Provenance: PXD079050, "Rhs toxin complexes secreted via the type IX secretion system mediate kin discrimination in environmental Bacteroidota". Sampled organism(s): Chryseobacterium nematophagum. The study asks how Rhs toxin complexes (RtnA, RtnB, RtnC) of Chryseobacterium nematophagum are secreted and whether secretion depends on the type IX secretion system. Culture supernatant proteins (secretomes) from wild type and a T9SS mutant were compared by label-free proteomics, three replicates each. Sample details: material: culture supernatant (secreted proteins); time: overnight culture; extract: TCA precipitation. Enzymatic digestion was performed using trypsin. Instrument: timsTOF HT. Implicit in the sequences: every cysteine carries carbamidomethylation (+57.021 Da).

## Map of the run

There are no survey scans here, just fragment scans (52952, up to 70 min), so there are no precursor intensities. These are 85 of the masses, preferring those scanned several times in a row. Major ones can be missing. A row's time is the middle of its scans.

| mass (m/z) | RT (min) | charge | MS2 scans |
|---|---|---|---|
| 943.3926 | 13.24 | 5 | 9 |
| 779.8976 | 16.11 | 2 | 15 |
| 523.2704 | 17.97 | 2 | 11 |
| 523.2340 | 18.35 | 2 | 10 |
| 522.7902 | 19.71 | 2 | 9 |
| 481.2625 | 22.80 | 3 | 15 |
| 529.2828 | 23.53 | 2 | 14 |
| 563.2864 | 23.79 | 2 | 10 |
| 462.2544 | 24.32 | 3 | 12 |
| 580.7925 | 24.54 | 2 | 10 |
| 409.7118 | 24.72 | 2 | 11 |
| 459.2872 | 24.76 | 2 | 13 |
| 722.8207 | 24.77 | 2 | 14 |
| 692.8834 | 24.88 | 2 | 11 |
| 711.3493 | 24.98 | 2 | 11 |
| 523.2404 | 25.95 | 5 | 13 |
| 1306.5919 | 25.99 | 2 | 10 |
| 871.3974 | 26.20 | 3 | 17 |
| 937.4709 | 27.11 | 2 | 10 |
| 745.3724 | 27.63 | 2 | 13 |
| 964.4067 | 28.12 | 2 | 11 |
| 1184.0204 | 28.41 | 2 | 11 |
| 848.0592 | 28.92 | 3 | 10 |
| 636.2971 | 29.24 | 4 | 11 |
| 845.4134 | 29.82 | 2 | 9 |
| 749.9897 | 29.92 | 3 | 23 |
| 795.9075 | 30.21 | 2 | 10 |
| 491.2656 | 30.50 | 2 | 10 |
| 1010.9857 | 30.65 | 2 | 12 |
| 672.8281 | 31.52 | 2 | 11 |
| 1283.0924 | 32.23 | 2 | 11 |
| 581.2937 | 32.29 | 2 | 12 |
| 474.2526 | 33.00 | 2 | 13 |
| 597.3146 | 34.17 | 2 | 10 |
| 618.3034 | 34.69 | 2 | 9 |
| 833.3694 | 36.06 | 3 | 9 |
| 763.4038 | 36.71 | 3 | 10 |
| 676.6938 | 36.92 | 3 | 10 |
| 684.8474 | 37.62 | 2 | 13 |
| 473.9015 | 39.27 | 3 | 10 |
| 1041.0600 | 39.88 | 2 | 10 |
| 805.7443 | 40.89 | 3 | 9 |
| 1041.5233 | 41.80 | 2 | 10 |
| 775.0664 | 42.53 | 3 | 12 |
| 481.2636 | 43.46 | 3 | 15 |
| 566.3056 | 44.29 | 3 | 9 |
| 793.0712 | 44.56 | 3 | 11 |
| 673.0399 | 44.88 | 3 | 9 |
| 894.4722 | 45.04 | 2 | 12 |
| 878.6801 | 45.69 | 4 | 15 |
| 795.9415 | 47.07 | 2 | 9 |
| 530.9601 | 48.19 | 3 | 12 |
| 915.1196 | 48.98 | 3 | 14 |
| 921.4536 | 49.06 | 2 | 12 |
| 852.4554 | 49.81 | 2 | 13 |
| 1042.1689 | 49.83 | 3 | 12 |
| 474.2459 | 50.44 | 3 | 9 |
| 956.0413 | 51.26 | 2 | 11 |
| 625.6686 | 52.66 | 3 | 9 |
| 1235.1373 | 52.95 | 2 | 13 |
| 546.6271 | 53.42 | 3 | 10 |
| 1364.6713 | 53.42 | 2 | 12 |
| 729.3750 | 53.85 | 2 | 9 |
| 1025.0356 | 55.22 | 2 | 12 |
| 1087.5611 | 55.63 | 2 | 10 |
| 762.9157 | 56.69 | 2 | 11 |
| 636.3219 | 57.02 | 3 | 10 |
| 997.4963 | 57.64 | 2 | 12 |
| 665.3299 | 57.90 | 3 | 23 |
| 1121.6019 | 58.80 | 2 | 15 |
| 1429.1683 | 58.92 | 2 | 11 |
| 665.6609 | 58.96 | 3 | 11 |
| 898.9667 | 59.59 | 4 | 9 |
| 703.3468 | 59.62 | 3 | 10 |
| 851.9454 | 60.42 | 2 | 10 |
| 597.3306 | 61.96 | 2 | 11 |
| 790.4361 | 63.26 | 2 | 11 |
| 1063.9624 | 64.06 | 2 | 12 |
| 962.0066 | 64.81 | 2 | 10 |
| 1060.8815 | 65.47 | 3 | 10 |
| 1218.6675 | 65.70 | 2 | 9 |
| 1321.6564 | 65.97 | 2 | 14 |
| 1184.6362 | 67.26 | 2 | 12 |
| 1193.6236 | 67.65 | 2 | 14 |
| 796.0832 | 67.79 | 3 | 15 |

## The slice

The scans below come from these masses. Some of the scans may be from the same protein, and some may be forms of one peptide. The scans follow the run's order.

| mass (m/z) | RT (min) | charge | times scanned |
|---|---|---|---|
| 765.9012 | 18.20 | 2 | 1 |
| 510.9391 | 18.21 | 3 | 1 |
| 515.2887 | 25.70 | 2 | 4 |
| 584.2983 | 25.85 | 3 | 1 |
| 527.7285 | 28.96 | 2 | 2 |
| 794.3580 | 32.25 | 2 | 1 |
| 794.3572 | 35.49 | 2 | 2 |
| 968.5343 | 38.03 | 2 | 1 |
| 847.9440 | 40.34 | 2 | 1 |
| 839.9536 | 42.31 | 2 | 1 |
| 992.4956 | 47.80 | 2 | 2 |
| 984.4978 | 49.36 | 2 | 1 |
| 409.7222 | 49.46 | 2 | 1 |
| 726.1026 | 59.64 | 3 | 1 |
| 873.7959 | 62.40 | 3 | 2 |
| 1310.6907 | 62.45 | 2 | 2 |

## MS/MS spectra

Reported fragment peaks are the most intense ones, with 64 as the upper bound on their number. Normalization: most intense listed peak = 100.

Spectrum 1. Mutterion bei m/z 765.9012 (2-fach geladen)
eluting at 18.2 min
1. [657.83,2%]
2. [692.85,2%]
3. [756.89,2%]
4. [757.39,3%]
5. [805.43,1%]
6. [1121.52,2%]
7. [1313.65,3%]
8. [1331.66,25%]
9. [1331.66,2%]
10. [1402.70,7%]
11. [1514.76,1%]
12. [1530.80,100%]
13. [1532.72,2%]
Proposed sequence: KAPLSNDQKAEMAK
Est. probability: 0.90
From: Insulinase family protein (D1632_15190, A0A3M7L815)
Peaks accounted for: y_12-NH3++ at 657.83, b_13++ at 692.85, prec-H2O++ at 756.89, prec-NH3++ at 757.39, y_7 at 805.43, y_10 at 1121.52, b_12 at 1313.65, y_12 at 1331.66, y_13 at 1402.70, prec at 1530.80

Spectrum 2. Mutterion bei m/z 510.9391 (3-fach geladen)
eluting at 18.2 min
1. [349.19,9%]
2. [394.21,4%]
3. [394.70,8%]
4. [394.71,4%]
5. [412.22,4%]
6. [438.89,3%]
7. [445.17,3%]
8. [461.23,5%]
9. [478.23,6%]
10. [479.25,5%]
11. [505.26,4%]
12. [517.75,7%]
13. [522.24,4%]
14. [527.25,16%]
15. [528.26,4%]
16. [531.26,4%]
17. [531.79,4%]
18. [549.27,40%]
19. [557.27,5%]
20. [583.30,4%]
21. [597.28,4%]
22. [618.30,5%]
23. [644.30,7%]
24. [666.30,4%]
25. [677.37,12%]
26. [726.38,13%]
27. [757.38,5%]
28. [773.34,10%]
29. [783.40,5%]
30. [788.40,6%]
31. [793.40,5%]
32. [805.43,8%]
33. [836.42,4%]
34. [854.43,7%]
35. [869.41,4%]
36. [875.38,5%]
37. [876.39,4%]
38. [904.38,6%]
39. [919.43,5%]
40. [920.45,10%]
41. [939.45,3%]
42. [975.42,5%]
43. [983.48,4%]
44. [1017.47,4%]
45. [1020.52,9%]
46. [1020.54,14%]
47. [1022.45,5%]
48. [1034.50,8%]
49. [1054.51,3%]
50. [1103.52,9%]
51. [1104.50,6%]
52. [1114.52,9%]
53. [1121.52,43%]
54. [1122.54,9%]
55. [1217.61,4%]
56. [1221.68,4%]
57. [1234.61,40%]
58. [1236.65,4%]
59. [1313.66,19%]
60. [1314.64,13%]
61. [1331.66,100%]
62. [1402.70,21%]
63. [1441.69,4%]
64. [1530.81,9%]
The same neutral mass as scan 1, at another charge and at about the same time. Shared peaks include scan 1's b_12, y_7, y_10, y_12 and y_13.
Proposed sequence: KAPLSNDQKAEMAK
Est. probability: 0.99
From: Insulinase family protein (D1632_15190, A0A3M7L815)
Peaks accounted for: y_3 at 349.19, y_7-H2O++ at 394.21, y_7-NH3++ at 394.70, PLSN internal at 412.22, SNDQ internal at 445.17, y_4 at 478.23, prec-NH3+++ at 505.26, y_9++ at 517.75, PLSND internal at 527.25, y_5-H2O at 531.26, y_5 at 549.27, b_11-NH3++ at 583.30, y_6 at 677.37, b_7 at 726.38, y_7-NH3 at 788.40, y_7 at 805.43, b_8-H2O at 836.42, b_8 at 854.43, y_8 at 920.45, y_9-NH3 at 1017.47, y_9 at 1034.50, y_10-H2O at 1103.52, y_10-NH3 at 1104.50, y_10 at 1121.52, y_11 at 1234.61, b_12 at 1313.66, y_12-NH3 at 1314.64, y_12 at 1331.66, y_13 at 1402.70, prec at 1530.81

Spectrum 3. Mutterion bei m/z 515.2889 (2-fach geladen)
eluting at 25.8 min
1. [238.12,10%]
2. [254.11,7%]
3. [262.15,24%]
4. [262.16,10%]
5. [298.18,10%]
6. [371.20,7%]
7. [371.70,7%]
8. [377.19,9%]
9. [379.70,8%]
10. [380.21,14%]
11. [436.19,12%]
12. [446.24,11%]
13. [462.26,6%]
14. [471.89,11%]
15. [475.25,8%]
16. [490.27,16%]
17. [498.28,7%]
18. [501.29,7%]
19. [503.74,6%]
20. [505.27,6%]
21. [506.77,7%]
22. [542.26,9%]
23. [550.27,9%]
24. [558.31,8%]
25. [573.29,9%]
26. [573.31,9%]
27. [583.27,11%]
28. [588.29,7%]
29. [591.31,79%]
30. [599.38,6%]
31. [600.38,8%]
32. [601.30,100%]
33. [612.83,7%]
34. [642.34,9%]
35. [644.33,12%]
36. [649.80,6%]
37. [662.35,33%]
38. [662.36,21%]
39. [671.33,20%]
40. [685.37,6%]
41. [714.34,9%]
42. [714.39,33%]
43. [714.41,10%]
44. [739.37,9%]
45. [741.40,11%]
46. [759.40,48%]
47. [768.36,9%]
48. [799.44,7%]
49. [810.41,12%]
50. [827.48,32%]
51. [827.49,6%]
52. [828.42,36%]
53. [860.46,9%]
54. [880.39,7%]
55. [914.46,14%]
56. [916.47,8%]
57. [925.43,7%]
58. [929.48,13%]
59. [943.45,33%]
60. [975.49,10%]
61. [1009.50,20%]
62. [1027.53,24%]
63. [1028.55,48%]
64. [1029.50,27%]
Proposed sequence: TTILPNQSR
Est. probability: 0.99
From: Insulinase family protein (D1632_15190, A0A3M7L815)
Peaks accounted for: y_2 at 262.15, b_3-H2O at 298.18, prec-NH3++ at 506.77, y_5 at 601.30, y_6 at 714.39, y_7 at 827.48

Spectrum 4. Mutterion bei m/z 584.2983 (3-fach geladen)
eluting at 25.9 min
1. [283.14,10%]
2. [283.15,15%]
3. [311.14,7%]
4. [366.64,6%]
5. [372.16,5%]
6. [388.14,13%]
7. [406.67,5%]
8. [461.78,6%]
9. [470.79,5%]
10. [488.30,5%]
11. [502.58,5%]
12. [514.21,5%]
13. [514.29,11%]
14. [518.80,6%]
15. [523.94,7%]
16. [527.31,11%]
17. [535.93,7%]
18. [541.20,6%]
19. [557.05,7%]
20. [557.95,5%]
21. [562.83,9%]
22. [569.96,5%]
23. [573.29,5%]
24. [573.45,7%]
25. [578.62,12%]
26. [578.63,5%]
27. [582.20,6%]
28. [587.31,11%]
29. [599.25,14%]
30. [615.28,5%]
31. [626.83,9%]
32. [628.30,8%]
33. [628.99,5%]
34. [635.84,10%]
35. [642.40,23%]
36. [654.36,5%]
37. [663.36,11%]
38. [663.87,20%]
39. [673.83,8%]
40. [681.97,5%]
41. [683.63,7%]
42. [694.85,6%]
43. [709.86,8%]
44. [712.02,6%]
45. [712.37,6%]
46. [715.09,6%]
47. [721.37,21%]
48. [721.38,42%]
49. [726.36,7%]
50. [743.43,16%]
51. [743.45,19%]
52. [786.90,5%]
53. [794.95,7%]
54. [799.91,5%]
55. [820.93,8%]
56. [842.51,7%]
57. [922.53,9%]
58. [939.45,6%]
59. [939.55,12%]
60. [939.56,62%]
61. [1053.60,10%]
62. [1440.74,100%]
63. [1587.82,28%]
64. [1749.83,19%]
Proposed sequence: YFDSNANPVTKPAAQK
Est. probability: 0.99
From: Insulinase family protein (D1632_15190, A0A3M7L815)
Peaks accounted for: a_2 at 283.14, b_2 at 311.14, y_9-NH3++ at 461.78, y_5 at 514.29, y_10-NH3++ at 518.80, y_10++ at 527.31, y_11++ at 562.83, prec-NH3+++ at 578.62, y_6 at 642.40, y_13-H2O++ at 654.36, y_13++ at 663.36, y_14-NH3++ at 712.37, y_7 at 743.45, y_8 at 842.51, y_9-NH3 at 922.53, y_9 at 939.56, y_10 at 1053.60, y_14 at 1440.74, y_15 at 1587.82

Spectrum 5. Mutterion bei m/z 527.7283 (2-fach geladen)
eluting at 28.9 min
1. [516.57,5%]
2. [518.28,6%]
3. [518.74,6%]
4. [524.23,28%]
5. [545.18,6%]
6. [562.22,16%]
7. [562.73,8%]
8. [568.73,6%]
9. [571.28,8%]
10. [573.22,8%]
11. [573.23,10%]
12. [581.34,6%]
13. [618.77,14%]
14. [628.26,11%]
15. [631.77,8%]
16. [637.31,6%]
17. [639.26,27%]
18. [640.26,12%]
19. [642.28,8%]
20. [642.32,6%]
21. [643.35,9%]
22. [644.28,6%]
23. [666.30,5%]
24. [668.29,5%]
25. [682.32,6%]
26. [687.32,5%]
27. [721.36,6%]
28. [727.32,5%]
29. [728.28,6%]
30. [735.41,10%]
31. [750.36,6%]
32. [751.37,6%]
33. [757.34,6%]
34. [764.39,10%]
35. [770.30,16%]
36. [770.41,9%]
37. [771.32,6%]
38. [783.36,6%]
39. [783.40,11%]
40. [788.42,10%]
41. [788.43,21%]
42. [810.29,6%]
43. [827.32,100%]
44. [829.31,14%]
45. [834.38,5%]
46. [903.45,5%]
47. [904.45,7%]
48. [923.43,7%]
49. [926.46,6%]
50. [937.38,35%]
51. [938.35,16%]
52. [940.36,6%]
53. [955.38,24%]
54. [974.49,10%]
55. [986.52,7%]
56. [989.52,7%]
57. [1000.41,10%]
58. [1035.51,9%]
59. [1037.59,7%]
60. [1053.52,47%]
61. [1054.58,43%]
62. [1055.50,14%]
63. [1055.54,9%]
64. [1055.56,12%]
Proposed sequence: VQGMDMSMR
Est. probability: 0.99
From: Insulinase family protein (D1632_15190, A0A3M7L815)
Peaks accounted for: y_4 at 524.23, y_5 at 639.26, y_6 at 770.30, y_7-NH3 at 810.29, y_7 at 827.32, y_8-H2O at 937.38, y_8-NH3 at 938.35, y_8 at 955.38

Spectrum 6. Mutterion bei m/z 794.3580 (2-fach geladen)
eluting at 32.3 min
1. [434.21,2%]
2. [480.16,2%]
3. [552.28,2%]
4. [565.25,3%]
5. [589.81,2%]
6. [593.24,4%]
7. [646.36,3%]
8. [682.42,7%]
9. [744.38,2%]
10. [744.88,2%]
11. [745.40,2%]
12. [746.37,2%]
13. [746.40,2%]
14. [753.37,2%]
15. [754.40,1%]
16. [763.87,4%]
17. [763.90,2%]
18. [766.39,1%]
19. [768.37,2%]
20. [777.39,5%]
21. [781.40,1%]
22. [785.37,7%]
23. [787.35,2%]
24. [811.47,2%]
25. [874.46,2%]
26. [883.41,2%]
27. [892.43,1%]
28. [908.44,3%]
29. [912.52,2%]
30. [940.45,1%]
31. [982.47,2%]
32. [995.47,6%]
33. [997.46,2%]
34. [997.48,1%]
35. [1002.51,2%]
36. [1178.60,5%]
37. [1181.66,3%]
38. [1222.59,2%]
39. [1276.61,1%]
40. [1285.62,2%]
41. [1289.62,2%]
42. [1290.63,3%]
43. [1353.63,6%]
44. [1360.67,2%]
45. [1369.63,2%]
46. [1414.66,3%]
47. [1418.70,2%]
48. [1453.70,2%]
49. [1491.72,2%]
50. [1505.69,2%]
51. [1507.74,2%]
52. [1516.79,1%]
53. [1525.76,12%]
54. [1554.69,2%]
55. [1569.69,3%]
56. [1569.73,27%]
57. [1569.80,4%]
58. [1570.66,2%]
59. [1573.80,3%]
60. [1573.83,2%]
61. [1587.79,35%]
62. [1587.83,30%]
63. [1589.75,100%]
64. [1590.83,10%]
Proposed sequence: M[Oxidation]SMNISMMGNTVQK
Est. probability: 0.50
Other contenders: MSM[Oxidation]NISMMGNTVQK - 0.35
Same sequence; the site is what is uncertain.
From: Insulinase family protein (D1632_15190, A0A3M7L815)
Peaks accounted for under the best match: b_4 at 480.16, a_5 at 565.25, b_5 at 593.24, y_6 at 646.36, y_7 at 777.39, y_8 at 908.44, y_9 at 995.47, y_11 at 1222.59, y_12 at 1353.63

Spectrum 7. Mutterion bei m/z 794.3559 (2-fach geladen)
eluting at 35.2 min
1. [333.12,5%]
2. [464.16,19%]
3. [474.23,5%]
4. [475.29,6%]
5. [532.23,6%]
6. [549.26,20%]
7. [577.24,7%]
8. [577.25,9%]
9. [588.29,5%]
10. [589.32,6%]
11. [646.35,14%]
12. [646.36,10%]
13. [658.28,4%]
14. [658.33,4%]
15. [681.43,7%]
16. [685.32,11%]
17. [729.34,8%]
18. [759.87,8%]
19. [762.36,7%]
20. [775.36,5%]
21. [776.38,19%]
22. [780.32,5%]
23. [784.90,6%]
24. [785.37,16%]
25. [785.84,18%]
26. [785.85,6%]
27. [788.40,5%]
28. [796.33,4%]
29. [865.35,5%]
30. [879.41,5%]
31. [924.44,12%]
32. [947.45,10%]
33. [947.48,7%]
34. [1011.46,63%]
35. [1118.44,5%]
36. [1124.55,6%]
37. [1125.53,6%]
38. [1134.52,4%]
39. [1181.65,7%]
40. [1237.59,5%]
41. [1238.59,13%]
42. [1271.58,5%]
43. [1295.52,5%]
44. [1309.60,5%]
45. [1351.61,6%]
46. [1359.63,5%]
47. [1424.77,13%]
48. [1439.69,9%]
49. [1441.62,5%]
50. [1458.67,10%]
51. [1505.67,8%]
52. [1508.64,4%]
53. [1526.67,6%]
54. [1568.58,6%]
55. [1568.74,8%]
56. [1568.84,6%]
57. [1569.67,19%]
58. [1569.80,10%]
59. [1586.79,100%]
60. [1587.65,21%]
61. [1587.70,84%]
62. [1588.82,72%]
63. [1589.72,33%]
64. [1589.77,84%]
Proposed sequence: MSMNISMM[Oxidation]GNTVQK
Est. probability: 0.55
Other contenders: MSMNISM[Oxidation]MGNTVQK - 0.45
Same sequence; the site is what is uncertain.
From: Insulinase family protein (D1632_15190, A0A3M7L815)
Peaks accounted for under the best match: SMN internal at 333.12, b_4 at 464.16, y_4 at 475.29, a_5 at 549.26, b_5 at 577.24, y_5 at 589.32, y_6 at 646.35, y_12++ at 685.32, prec-CH4SO++ at 762.36, y_7-H2O at 775.36, prec-NH3++ at 785.84, y_8 at 924.44, y_9 at 1011.46, y_10 at 1124.55, y_11 at 1238.59, b_12-H2O at 1295.52, y_12-H2O at 1351.61, prec at 1587.70

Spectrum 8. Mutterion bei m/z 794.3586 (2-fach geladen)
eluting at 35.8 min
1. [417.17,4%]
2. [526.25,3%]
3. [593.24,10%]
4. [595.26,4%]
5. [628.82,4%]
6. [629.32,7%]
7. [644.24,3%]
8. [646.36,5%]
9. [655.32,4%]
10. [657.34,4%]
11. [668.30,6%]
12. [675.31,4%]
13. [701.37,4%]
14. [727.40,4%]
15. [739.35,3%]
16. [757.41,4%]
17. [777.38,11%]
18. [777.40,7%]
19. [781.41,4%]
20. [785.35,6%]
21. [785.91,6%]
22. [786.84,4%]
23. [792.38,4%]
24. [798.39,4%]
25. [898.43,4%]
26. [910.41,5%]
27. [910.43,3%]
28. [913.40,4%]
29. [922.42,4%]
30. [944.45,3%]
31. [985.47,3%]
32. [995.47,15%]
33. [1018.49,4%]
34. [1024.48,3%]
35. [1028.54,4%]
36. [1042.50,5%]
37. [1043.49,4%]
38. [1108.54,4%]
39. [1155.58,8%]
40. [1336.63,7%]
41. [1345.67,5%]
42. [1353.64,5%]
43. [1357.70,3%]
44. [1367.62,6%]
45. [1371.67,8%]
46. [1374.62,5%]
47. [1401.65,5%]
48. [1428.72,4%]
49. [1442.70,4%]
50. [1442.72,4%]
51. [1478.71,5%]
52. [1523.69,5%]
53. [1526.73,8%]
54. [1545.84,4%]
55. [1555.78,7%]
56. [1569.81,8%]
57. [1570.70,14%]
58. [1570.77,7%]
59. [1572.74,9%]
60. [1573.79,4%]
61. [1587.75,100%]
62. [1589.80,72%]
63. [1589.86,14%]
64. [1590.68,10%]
Proposed sequence: M[Oxidation]SMNISMMGNTVQK
Est. probability: 0.85
Other contenders: MSM[Oxidation]NISMMGNTVQK - 0.05
Same sequence; the site is what is uncertain.
From: Insulinase family protein (D1632_15190, A0A3M7L815)
Peaks accounted for under the best match: b_5 at 593.24, y_6-NH3 at 629.32, y_6 at 646.36, y_7 at 777.40, prec-H2O++ at 785.35, y_9 at 995.47, y_10 at 1108.54, y_12-NH3 at 1336.63, y_12 at 1353.64

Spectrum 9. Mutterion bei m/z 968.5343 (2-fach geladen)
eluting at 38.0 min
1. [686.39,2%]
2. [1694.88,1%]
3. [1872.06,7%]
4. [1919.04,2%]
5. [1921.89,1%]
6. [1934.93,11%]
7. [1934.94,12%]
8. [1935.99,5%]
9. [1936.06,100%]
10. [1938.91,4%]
Proposed sequence: LKGSFIM[Oxidation]SLEKPETIAR
Est. probability: 0.60
From: Insulinase family protein (D1632_15190, A0A3M7L815), if the peptide is right
Peaks accounted for: y_6 at 686.39, y_15 at 1694.88, prec at 1936.06

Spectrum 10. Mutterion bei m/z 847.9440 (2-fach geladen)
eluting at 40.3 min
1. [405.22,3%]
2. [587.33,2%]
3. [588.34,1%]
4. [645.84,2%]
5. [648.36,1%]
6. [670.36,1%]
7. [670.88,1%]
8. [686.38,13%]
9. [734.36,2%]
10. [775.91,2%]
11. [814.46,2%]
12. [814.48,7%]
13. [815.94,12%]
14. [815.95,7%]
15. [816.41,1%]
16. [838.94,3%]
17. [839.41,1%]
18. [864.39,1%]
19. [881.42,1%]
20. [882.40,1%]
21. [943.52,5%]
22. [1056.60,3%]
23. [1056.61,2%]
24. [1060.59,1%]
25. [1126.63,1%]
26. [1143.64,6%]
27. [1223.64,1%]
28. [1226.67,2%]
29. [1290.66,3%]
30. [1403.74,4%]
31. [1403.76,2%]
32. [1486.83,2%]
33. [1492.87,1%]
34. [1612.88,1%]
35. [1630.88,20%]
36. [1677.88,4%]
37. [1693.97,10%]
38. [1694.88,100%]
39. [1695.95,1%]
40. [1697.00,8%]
Proposed sequence: GSFIM[Oxidation]SLEKPETIAR
Est. probability: 0.99
From: Insulinase family protein (D1632_15190, A0A3M7L815)
Peaks accounted for: b_4 at 405.22, y_11++ at 645.84, y_6 at 686.38, b_7-H2O at 734.36, y_13++ at 775.91, y_7 at 814.48, prec-CH4SO++ at 815.95, prec-H2O++ at 838.94, b_8 at 881.42, y_8 at 943.52, y_9 at 1056.61, y_10-NH3 at 1126.63, y_10 at 1143.64, y_11 at 1290.66, y_12 at 1403.76, y_13-CH4SO at 1486.83, prec at 1694.88

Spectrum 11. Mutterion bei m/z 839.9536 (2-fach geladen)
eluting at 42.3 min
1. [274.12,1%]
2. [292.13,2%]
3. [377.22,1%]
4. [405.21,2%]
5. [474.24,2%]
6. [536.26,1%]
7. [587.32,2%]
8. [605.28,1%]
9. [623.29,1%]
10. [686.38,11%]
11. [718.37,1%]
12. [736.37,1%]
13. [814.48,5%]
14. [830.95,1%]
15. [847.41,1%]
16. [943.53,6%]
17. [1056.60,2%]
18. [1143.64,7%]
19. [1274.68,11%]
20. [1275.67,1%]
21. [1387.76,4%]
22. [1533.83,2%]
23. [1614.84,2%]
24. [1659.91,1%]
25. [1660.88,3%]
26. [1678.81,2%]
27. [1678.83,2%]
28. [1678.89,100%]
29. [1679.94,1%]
Relative to scan 10, the neutral mass is about 15.98 Da lighter. Shared peaks include scan 10's b_4, y_6, y_7, y_8, y_9 and y_10. Moved by the same mass: scan 10's y_11 to 1274.68, y_12 to 1387.76.
Proposed sequence: GSFIMSLEKPETIAR
Est. probability: 0.99
From: Insulinase family protein (D1632_15190, A0A3M7L815)
Peaks accounted for: b_3-H2O at 274.12, b_3 at 292.13, a_4 at 377.22, b_4 at 405.21, b_5 at 536.26, b_6-H2O at 605.28, b_6 at 623.29, y_6 at 686.38, b_7 at 736.37, y_7 at 814.48, prec-H2O++ at 830.95, b_8-H2O at 847.41, y_8 at 943.53, y_9 at 1056.60, y_10 at 1143.64, y_11 at 1274.68, y_12 at 1387.76, prec at 1678.89

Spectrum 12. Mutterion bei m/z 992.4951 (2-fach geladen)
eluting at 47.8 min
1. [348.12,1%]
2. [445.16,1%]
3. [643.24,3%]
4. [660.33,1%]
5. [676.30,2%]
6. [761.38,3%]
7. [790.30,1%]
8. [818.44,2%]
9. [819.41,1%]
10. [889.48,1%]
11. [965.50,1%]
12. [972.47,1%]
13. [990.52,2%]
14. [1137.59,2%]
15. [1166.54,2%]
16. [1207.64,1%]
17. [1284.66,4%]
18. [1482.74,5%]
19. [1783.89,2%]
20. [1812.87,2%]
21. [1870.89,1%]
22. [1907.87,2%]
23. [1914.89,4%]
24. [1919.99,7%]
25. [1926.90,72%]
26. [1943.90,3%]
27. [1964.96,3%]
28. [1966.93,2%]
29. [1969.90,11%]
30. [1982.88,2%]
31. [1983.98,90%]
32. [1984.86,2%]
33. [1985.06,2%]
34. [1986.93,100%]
Proposed sequence: AEM[Oxidation]AKETELFPELNFAK
Est. probability: 0.90
From: Insulinase family protein (D1632_15190, A0A3M7L815)
Peaks accounted for: b_3 at 348.12, b_6 at 676.30, y_7 at 818.44, y_8 at 965.50, b_10 at 1166.54, y_10 at 1207.64, y_15 at 1783.89, prec at 1983.98

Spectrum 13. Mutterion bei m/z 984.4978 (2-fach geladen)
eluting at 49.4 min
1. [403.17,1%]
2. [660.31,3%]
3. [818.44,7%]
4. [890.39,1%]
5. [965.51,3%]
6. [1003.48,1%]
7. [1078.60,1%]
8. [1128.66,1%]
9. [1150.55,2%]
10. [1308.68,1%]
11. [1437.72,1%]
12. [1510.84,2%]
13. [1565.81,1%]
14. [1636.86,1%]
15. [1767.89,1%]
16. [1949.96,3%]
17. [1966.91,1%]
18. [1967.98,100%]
Compared with scan 12, the neutral mass is about 15.99 Da lighter. The peaks in common include scan 12's y_7 and y_8. Shifted by that mass: that scan's b_6 to 660.31, b_10 to 1150.55, y_15 to 1767.89.
Proposed sequence: AEMAKETELFPELNFAK
Est. probability: 0.99
From: Insulinase family protein (D1632_15190, A0A3M7L815)
Peaks accounted for: b_4 at 403.17, b_6 at 660.31, y_7 at 818.44, b_8 at 890.39, y_8 at 965.51, b_9 at 1003.48, y_9 at 1078.60, b_10 at 1150.55, y_11 at 1308.68, y_12 at 1437.72, y_13 at 1565.81, y_14 at 1636.86, y_15 at 1767.89, prec at 1967.98

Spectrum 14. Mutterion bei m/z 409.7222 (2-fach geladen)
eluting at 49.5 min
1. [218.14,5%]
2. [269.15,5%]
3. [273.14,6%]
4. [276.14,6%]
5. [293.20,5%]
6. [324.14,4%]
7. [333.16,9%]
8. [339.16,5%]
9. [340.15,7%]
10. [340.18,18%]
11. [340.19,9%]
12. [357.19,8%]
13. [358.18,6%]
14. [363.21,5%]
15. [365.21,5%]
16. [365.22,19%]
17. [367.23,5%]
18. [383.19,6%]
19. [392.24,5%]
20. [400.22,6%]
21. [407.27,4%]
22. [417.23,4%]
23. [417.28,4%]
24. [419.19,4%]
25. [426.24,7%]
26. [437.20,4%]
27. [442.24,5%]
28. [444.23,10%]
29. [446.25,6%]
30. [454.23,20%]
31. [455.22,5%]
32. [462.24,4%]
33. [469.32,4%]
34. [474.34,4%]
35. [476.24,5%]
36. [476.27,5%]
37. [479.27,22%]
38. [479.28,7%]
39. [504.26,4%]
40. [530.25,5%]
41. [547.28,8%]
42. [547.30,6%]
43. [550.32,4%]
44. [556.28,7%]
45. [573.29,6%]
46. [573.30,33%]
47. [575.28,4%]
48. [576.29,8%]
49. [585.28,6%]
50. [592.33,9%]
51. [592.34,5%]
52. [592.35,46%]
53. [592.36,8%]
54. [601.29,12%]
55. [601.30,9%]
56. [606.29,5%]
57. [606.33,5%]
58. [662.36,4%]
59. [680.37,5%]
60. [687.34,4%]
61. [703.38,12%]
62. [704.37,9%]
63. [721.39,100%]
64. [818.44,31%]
Proposed sequence: PELNFAK
Est. probability: 0.98
From: Insulinase family protein (D1632_15190, A0A3M7L815)
Peaks accounted for: NFA internal at 333.16, b_3 at 340.18, y_3 at 365.22, a_4 at 426.24, b_4-NH3 at 437.20, b_4 at 454.23, y_4-NH3 at 462.24, y_4 at 479.27, a_5 at 573.30, y_5 at 592.35, b_5 at 601.30, y_6-H2O at 703.38, y_6-NH3 at 704.37, y_6 at 721.39, prec at 818.44

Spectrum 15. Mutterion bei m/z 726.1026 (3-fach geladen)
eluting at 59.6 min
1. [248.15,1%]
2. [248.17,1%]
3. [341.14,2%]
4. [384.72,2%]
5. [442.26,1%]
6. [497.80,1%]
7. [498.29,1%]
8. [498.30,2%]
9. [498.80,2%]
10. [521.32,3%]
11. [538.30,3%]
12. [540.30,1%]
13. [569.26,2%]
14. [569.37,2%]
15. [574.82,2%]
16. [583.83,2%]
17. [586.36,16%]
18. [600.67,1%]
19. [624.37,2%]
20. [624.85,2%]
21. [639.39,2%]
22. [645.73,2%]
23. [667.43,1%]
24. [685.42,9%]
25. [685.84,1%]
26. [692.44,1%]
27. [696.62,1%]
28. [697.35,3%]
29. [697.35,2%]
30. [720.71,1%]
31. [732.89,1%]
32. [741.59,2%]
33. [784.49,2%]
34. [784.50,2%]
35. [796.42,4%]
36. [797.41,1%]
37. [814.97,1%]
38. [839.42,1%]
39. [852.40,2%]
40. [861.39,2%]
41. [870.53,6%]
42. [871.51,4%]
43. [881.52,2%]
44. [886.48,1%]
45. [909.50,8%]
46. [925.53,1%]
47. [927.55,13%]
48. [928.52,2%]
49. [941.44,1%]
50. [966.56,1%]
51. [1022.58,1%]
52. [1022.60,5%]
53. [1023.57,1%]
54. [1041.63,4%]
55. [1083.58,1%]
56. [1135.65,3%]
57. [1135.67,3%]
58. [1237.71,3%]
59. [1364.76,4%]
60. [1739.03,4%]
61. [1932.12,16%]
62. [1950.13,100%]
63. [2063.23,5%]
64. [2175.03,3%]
Proposed sequence: IIPNEIDKVIIGSVVPQLTK
Est. probability: 0.90
From: Type III pantothenate kinase (coaX, A0A3M7LER3)
Peaks accounted for: PNE internal at 341.14, y_10++ at 521.32, y_5 at 586.36, y_6-H2O at 667.43, y_6 at 685.42, PNEIDK internal at 697.35, y_7 at 784.49, y_8 at 871.51, y_18-H2O++ at 966.56, b_9 at 1022.58, b_9 isotope at 1023.57, y_10 at 1041.63, b_10 at 1135.67, y_16 at 1739.03, y_18-H2O at 1932.12, y_18 at 1950.13, y_19 at 2063.23

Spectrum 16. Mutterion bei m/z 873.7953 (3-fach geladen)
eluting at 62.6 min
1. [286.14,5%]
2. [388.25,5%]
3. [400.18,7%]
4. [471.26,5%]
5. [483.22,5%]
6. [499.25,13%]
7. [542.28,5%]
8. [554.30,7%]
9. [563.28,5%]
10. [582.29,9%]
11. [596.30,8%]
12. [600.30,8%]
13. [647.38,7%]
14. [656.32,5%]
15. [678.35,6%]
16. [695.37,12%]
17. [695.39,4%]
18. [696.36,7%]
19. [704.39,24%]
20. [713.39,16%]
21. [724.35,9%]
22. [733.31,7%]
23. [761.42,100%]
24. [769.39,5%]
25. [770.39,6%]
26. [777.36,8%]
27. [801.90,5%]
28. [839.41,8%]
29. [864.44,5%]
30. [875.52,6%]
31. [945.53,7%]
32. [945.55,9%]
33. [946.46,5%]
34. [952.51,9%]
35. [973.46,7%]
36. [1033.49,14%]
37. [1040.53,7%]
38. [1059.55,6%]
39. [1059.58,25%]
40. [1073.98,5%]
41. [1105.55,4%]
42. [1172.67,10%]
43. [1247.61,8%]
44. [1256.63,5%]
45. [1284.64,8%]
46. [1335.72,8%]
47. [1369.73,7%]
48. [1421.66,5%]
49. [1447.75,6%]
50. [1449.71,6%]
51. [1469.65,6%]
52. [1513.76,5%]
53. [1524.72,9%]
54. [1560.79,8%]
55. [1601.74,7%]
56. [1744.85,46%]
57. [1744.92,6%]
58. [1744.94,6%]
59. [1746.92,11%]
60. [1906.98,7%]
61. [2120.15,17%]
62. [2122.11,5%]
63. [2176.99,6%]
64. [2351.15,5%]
Proposed sequence: VDANVTIGSIADQYINAIGGSTALQK
Est. probability: 0.99
From: Insulinase family protein (D1632_15190, A0A3M7L815)
Peaks accounted for: b_3 at 286.14, y_3 at 388.25, b_4 at 400.18, a_5 at 471.26, b_5 at 499.25, b_6-H2O at 582.29, b_6 at 600.30, y_6 at 647.38, b_7-H2O at 695.37, b_7-NH3 at 696.36, y_7 at 704.39, b_7 at 713.39, y_8 at 761.42, b_8 at 770.39, y_10 at 945.53, b_10-H2O at 952.51, y_11 at 1059.58, y_12 at 1172.67, b_13 at 1284.64, y_13 at 1335.72, b_15 at 1560.79, y_17-H2O at 1744.92, y_19 at 1906.98

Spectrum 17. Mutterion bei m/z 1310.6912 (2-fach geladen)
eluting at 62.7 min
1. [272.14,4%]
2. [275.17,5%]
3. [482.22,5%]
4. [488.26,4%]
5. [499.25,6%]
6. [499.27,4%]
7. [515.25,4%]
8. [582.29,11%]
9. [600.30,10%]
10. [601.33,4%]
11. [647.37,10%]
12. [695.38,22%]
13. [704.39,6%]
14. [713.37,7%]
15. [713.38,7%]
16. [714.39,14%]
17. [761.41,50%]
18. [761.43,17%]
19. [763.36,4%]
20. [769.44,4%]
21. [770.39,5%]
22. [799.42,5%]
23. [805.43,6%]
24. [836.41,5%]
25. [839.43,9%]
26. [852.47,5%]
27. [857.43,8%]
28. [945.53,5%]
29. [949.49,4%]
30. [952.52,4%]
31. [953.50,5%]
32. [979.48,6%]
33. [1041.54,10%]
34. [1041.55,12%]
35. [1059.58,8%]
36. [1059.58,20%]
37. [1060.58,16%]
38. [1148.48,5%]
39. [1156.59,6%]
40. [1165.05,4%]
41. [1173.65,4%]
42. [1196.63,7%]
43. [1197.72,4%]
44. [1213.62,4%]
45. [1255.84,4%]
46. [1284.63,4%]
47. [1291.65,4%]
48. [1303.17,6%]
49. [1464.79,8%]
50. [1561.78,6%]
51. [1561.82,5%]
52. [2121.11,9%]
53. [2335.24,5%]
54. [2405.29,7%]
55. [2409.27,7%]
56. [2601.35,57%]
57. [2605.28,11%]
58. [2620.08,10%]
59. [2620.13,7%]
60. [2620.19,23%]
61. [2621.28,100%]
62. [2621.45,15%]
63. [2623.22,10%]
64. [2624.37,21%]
Proposed sequence: VDANVTIGSIADQYINAIGGSTALQK selected as M+1
Est. probability: 0.70
Other contenders: VDANVTIGSIADQYIN[Deamidated]AIGGSTALQK - 0.15
From: Insulinase family protein (D1632_15190, A0A3M7L815)
Peaks accounted for under the best match: y_2 at 275.17, b_5-NH3 at 482.22, b_5 at 499.25, b_6-H2O at 582.29, b_6 at 600.30, y_6 at 647.37, b_7-H2O at 695.38, y_7 at 704.39, b_7 at 713.38, b_7 isotope at 714.39, y_8 at 761.41, b_8 at 770.39, b_9-H2O at 839.43, b_9 at 857.43, y_10 at 945.53, b_10-H2O at 952.52, b_10-NH3 at 953.50, b_11 at 1041.55, y_11 at 1059.58, y_11 isotope at 1060.58, b_12 at 1156.59, b_13 at 1284.63, y_15-NH3 at 1561.78, y_21 at 2121.11, y_24 at 2405.29

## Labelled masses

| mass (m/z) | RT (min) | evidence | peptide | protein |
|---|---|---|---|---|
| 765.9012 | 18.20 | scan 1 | KAPLSNDQKAEMAK | Insulinase family protein (A0A3M7L815) |
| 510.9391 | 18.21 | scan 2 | KAPLSNDQKAEMAK | Insulinase family protein (A0A3M7L815) |
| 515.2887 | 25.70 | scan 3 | TTILPNQSR | Insulinase family protein (A0A3M7L815) |
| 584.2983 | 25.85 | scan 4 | YFDSNANPVTKPAAQK | Insulinase family protein (A0A3M7L815) |
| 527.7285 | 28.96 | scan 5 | VQGMDMSMR | Insulinase family protein (A0A3M7L815) |
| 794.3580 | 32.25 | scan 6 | M[Oxidation]SMNISMMGNTVQK (site uncertain) | Insulinase family protein (A0A3M7L815) |
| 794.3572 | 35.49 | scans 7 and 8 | M[Oxidation]SMNISMMGNTVQK (site uncertain) | Insulinase family protein (A0A3M7L815) |
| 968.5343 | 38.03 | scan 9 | LKGSFIM[Oxidation]SLEKPETIAR (uncertain) | Insulinase family protein (A0A3M7L815), if the peptide is right |
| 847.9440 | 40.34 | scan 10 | GSFIM[Oxidation]SLEKPETIAR | Insulinase family protein (A0A3M7L815) |
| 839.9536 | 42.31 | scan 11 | GSFIMSLEKPETIAR | Insulinase family protein (A0A3M7L815) |
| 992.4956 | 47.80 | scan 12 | AEM[Oxidation]AKETELFPELNFAK | Insulinase family protein (A0A3M7L815) |
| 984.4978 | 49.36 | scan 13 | AEMAKETELFPELNFAK | Insulinase family protein (A0A3M7L815) |
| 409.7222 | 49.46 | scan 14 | PELNFAK | Insulinase family protein (A0A3M7L815) |
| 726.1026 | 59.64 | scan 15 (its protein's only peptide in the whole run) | IIPNEIDKVIIGSVVPQLTK | coaX (rests on one peptide) |
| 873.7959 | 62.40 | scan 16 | VDANVTIGSIADQYINAIGGSTALQK | Insulinase family protein (A0A3M7L815) |
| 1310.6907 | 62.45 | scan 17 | VDANVTIGSIADQYINAIGGSTALQK selected as M+1 (modification uncertain) | Insulinase family protein (A0A3M7L815) |

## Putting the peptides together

- Scans 1, 2, 3, 4, 5, 6, 7, 8, 10, 11, 12, 13, 14, 16 and 17: 9 peptides of Insulinase family protein (D1632_15190, A0A3M7L815). These scans cover residues 378-392, 428-436, 459-500, 512-520, 529-542 and 558-583 of its 677 residues. Scan 9 may belong here too.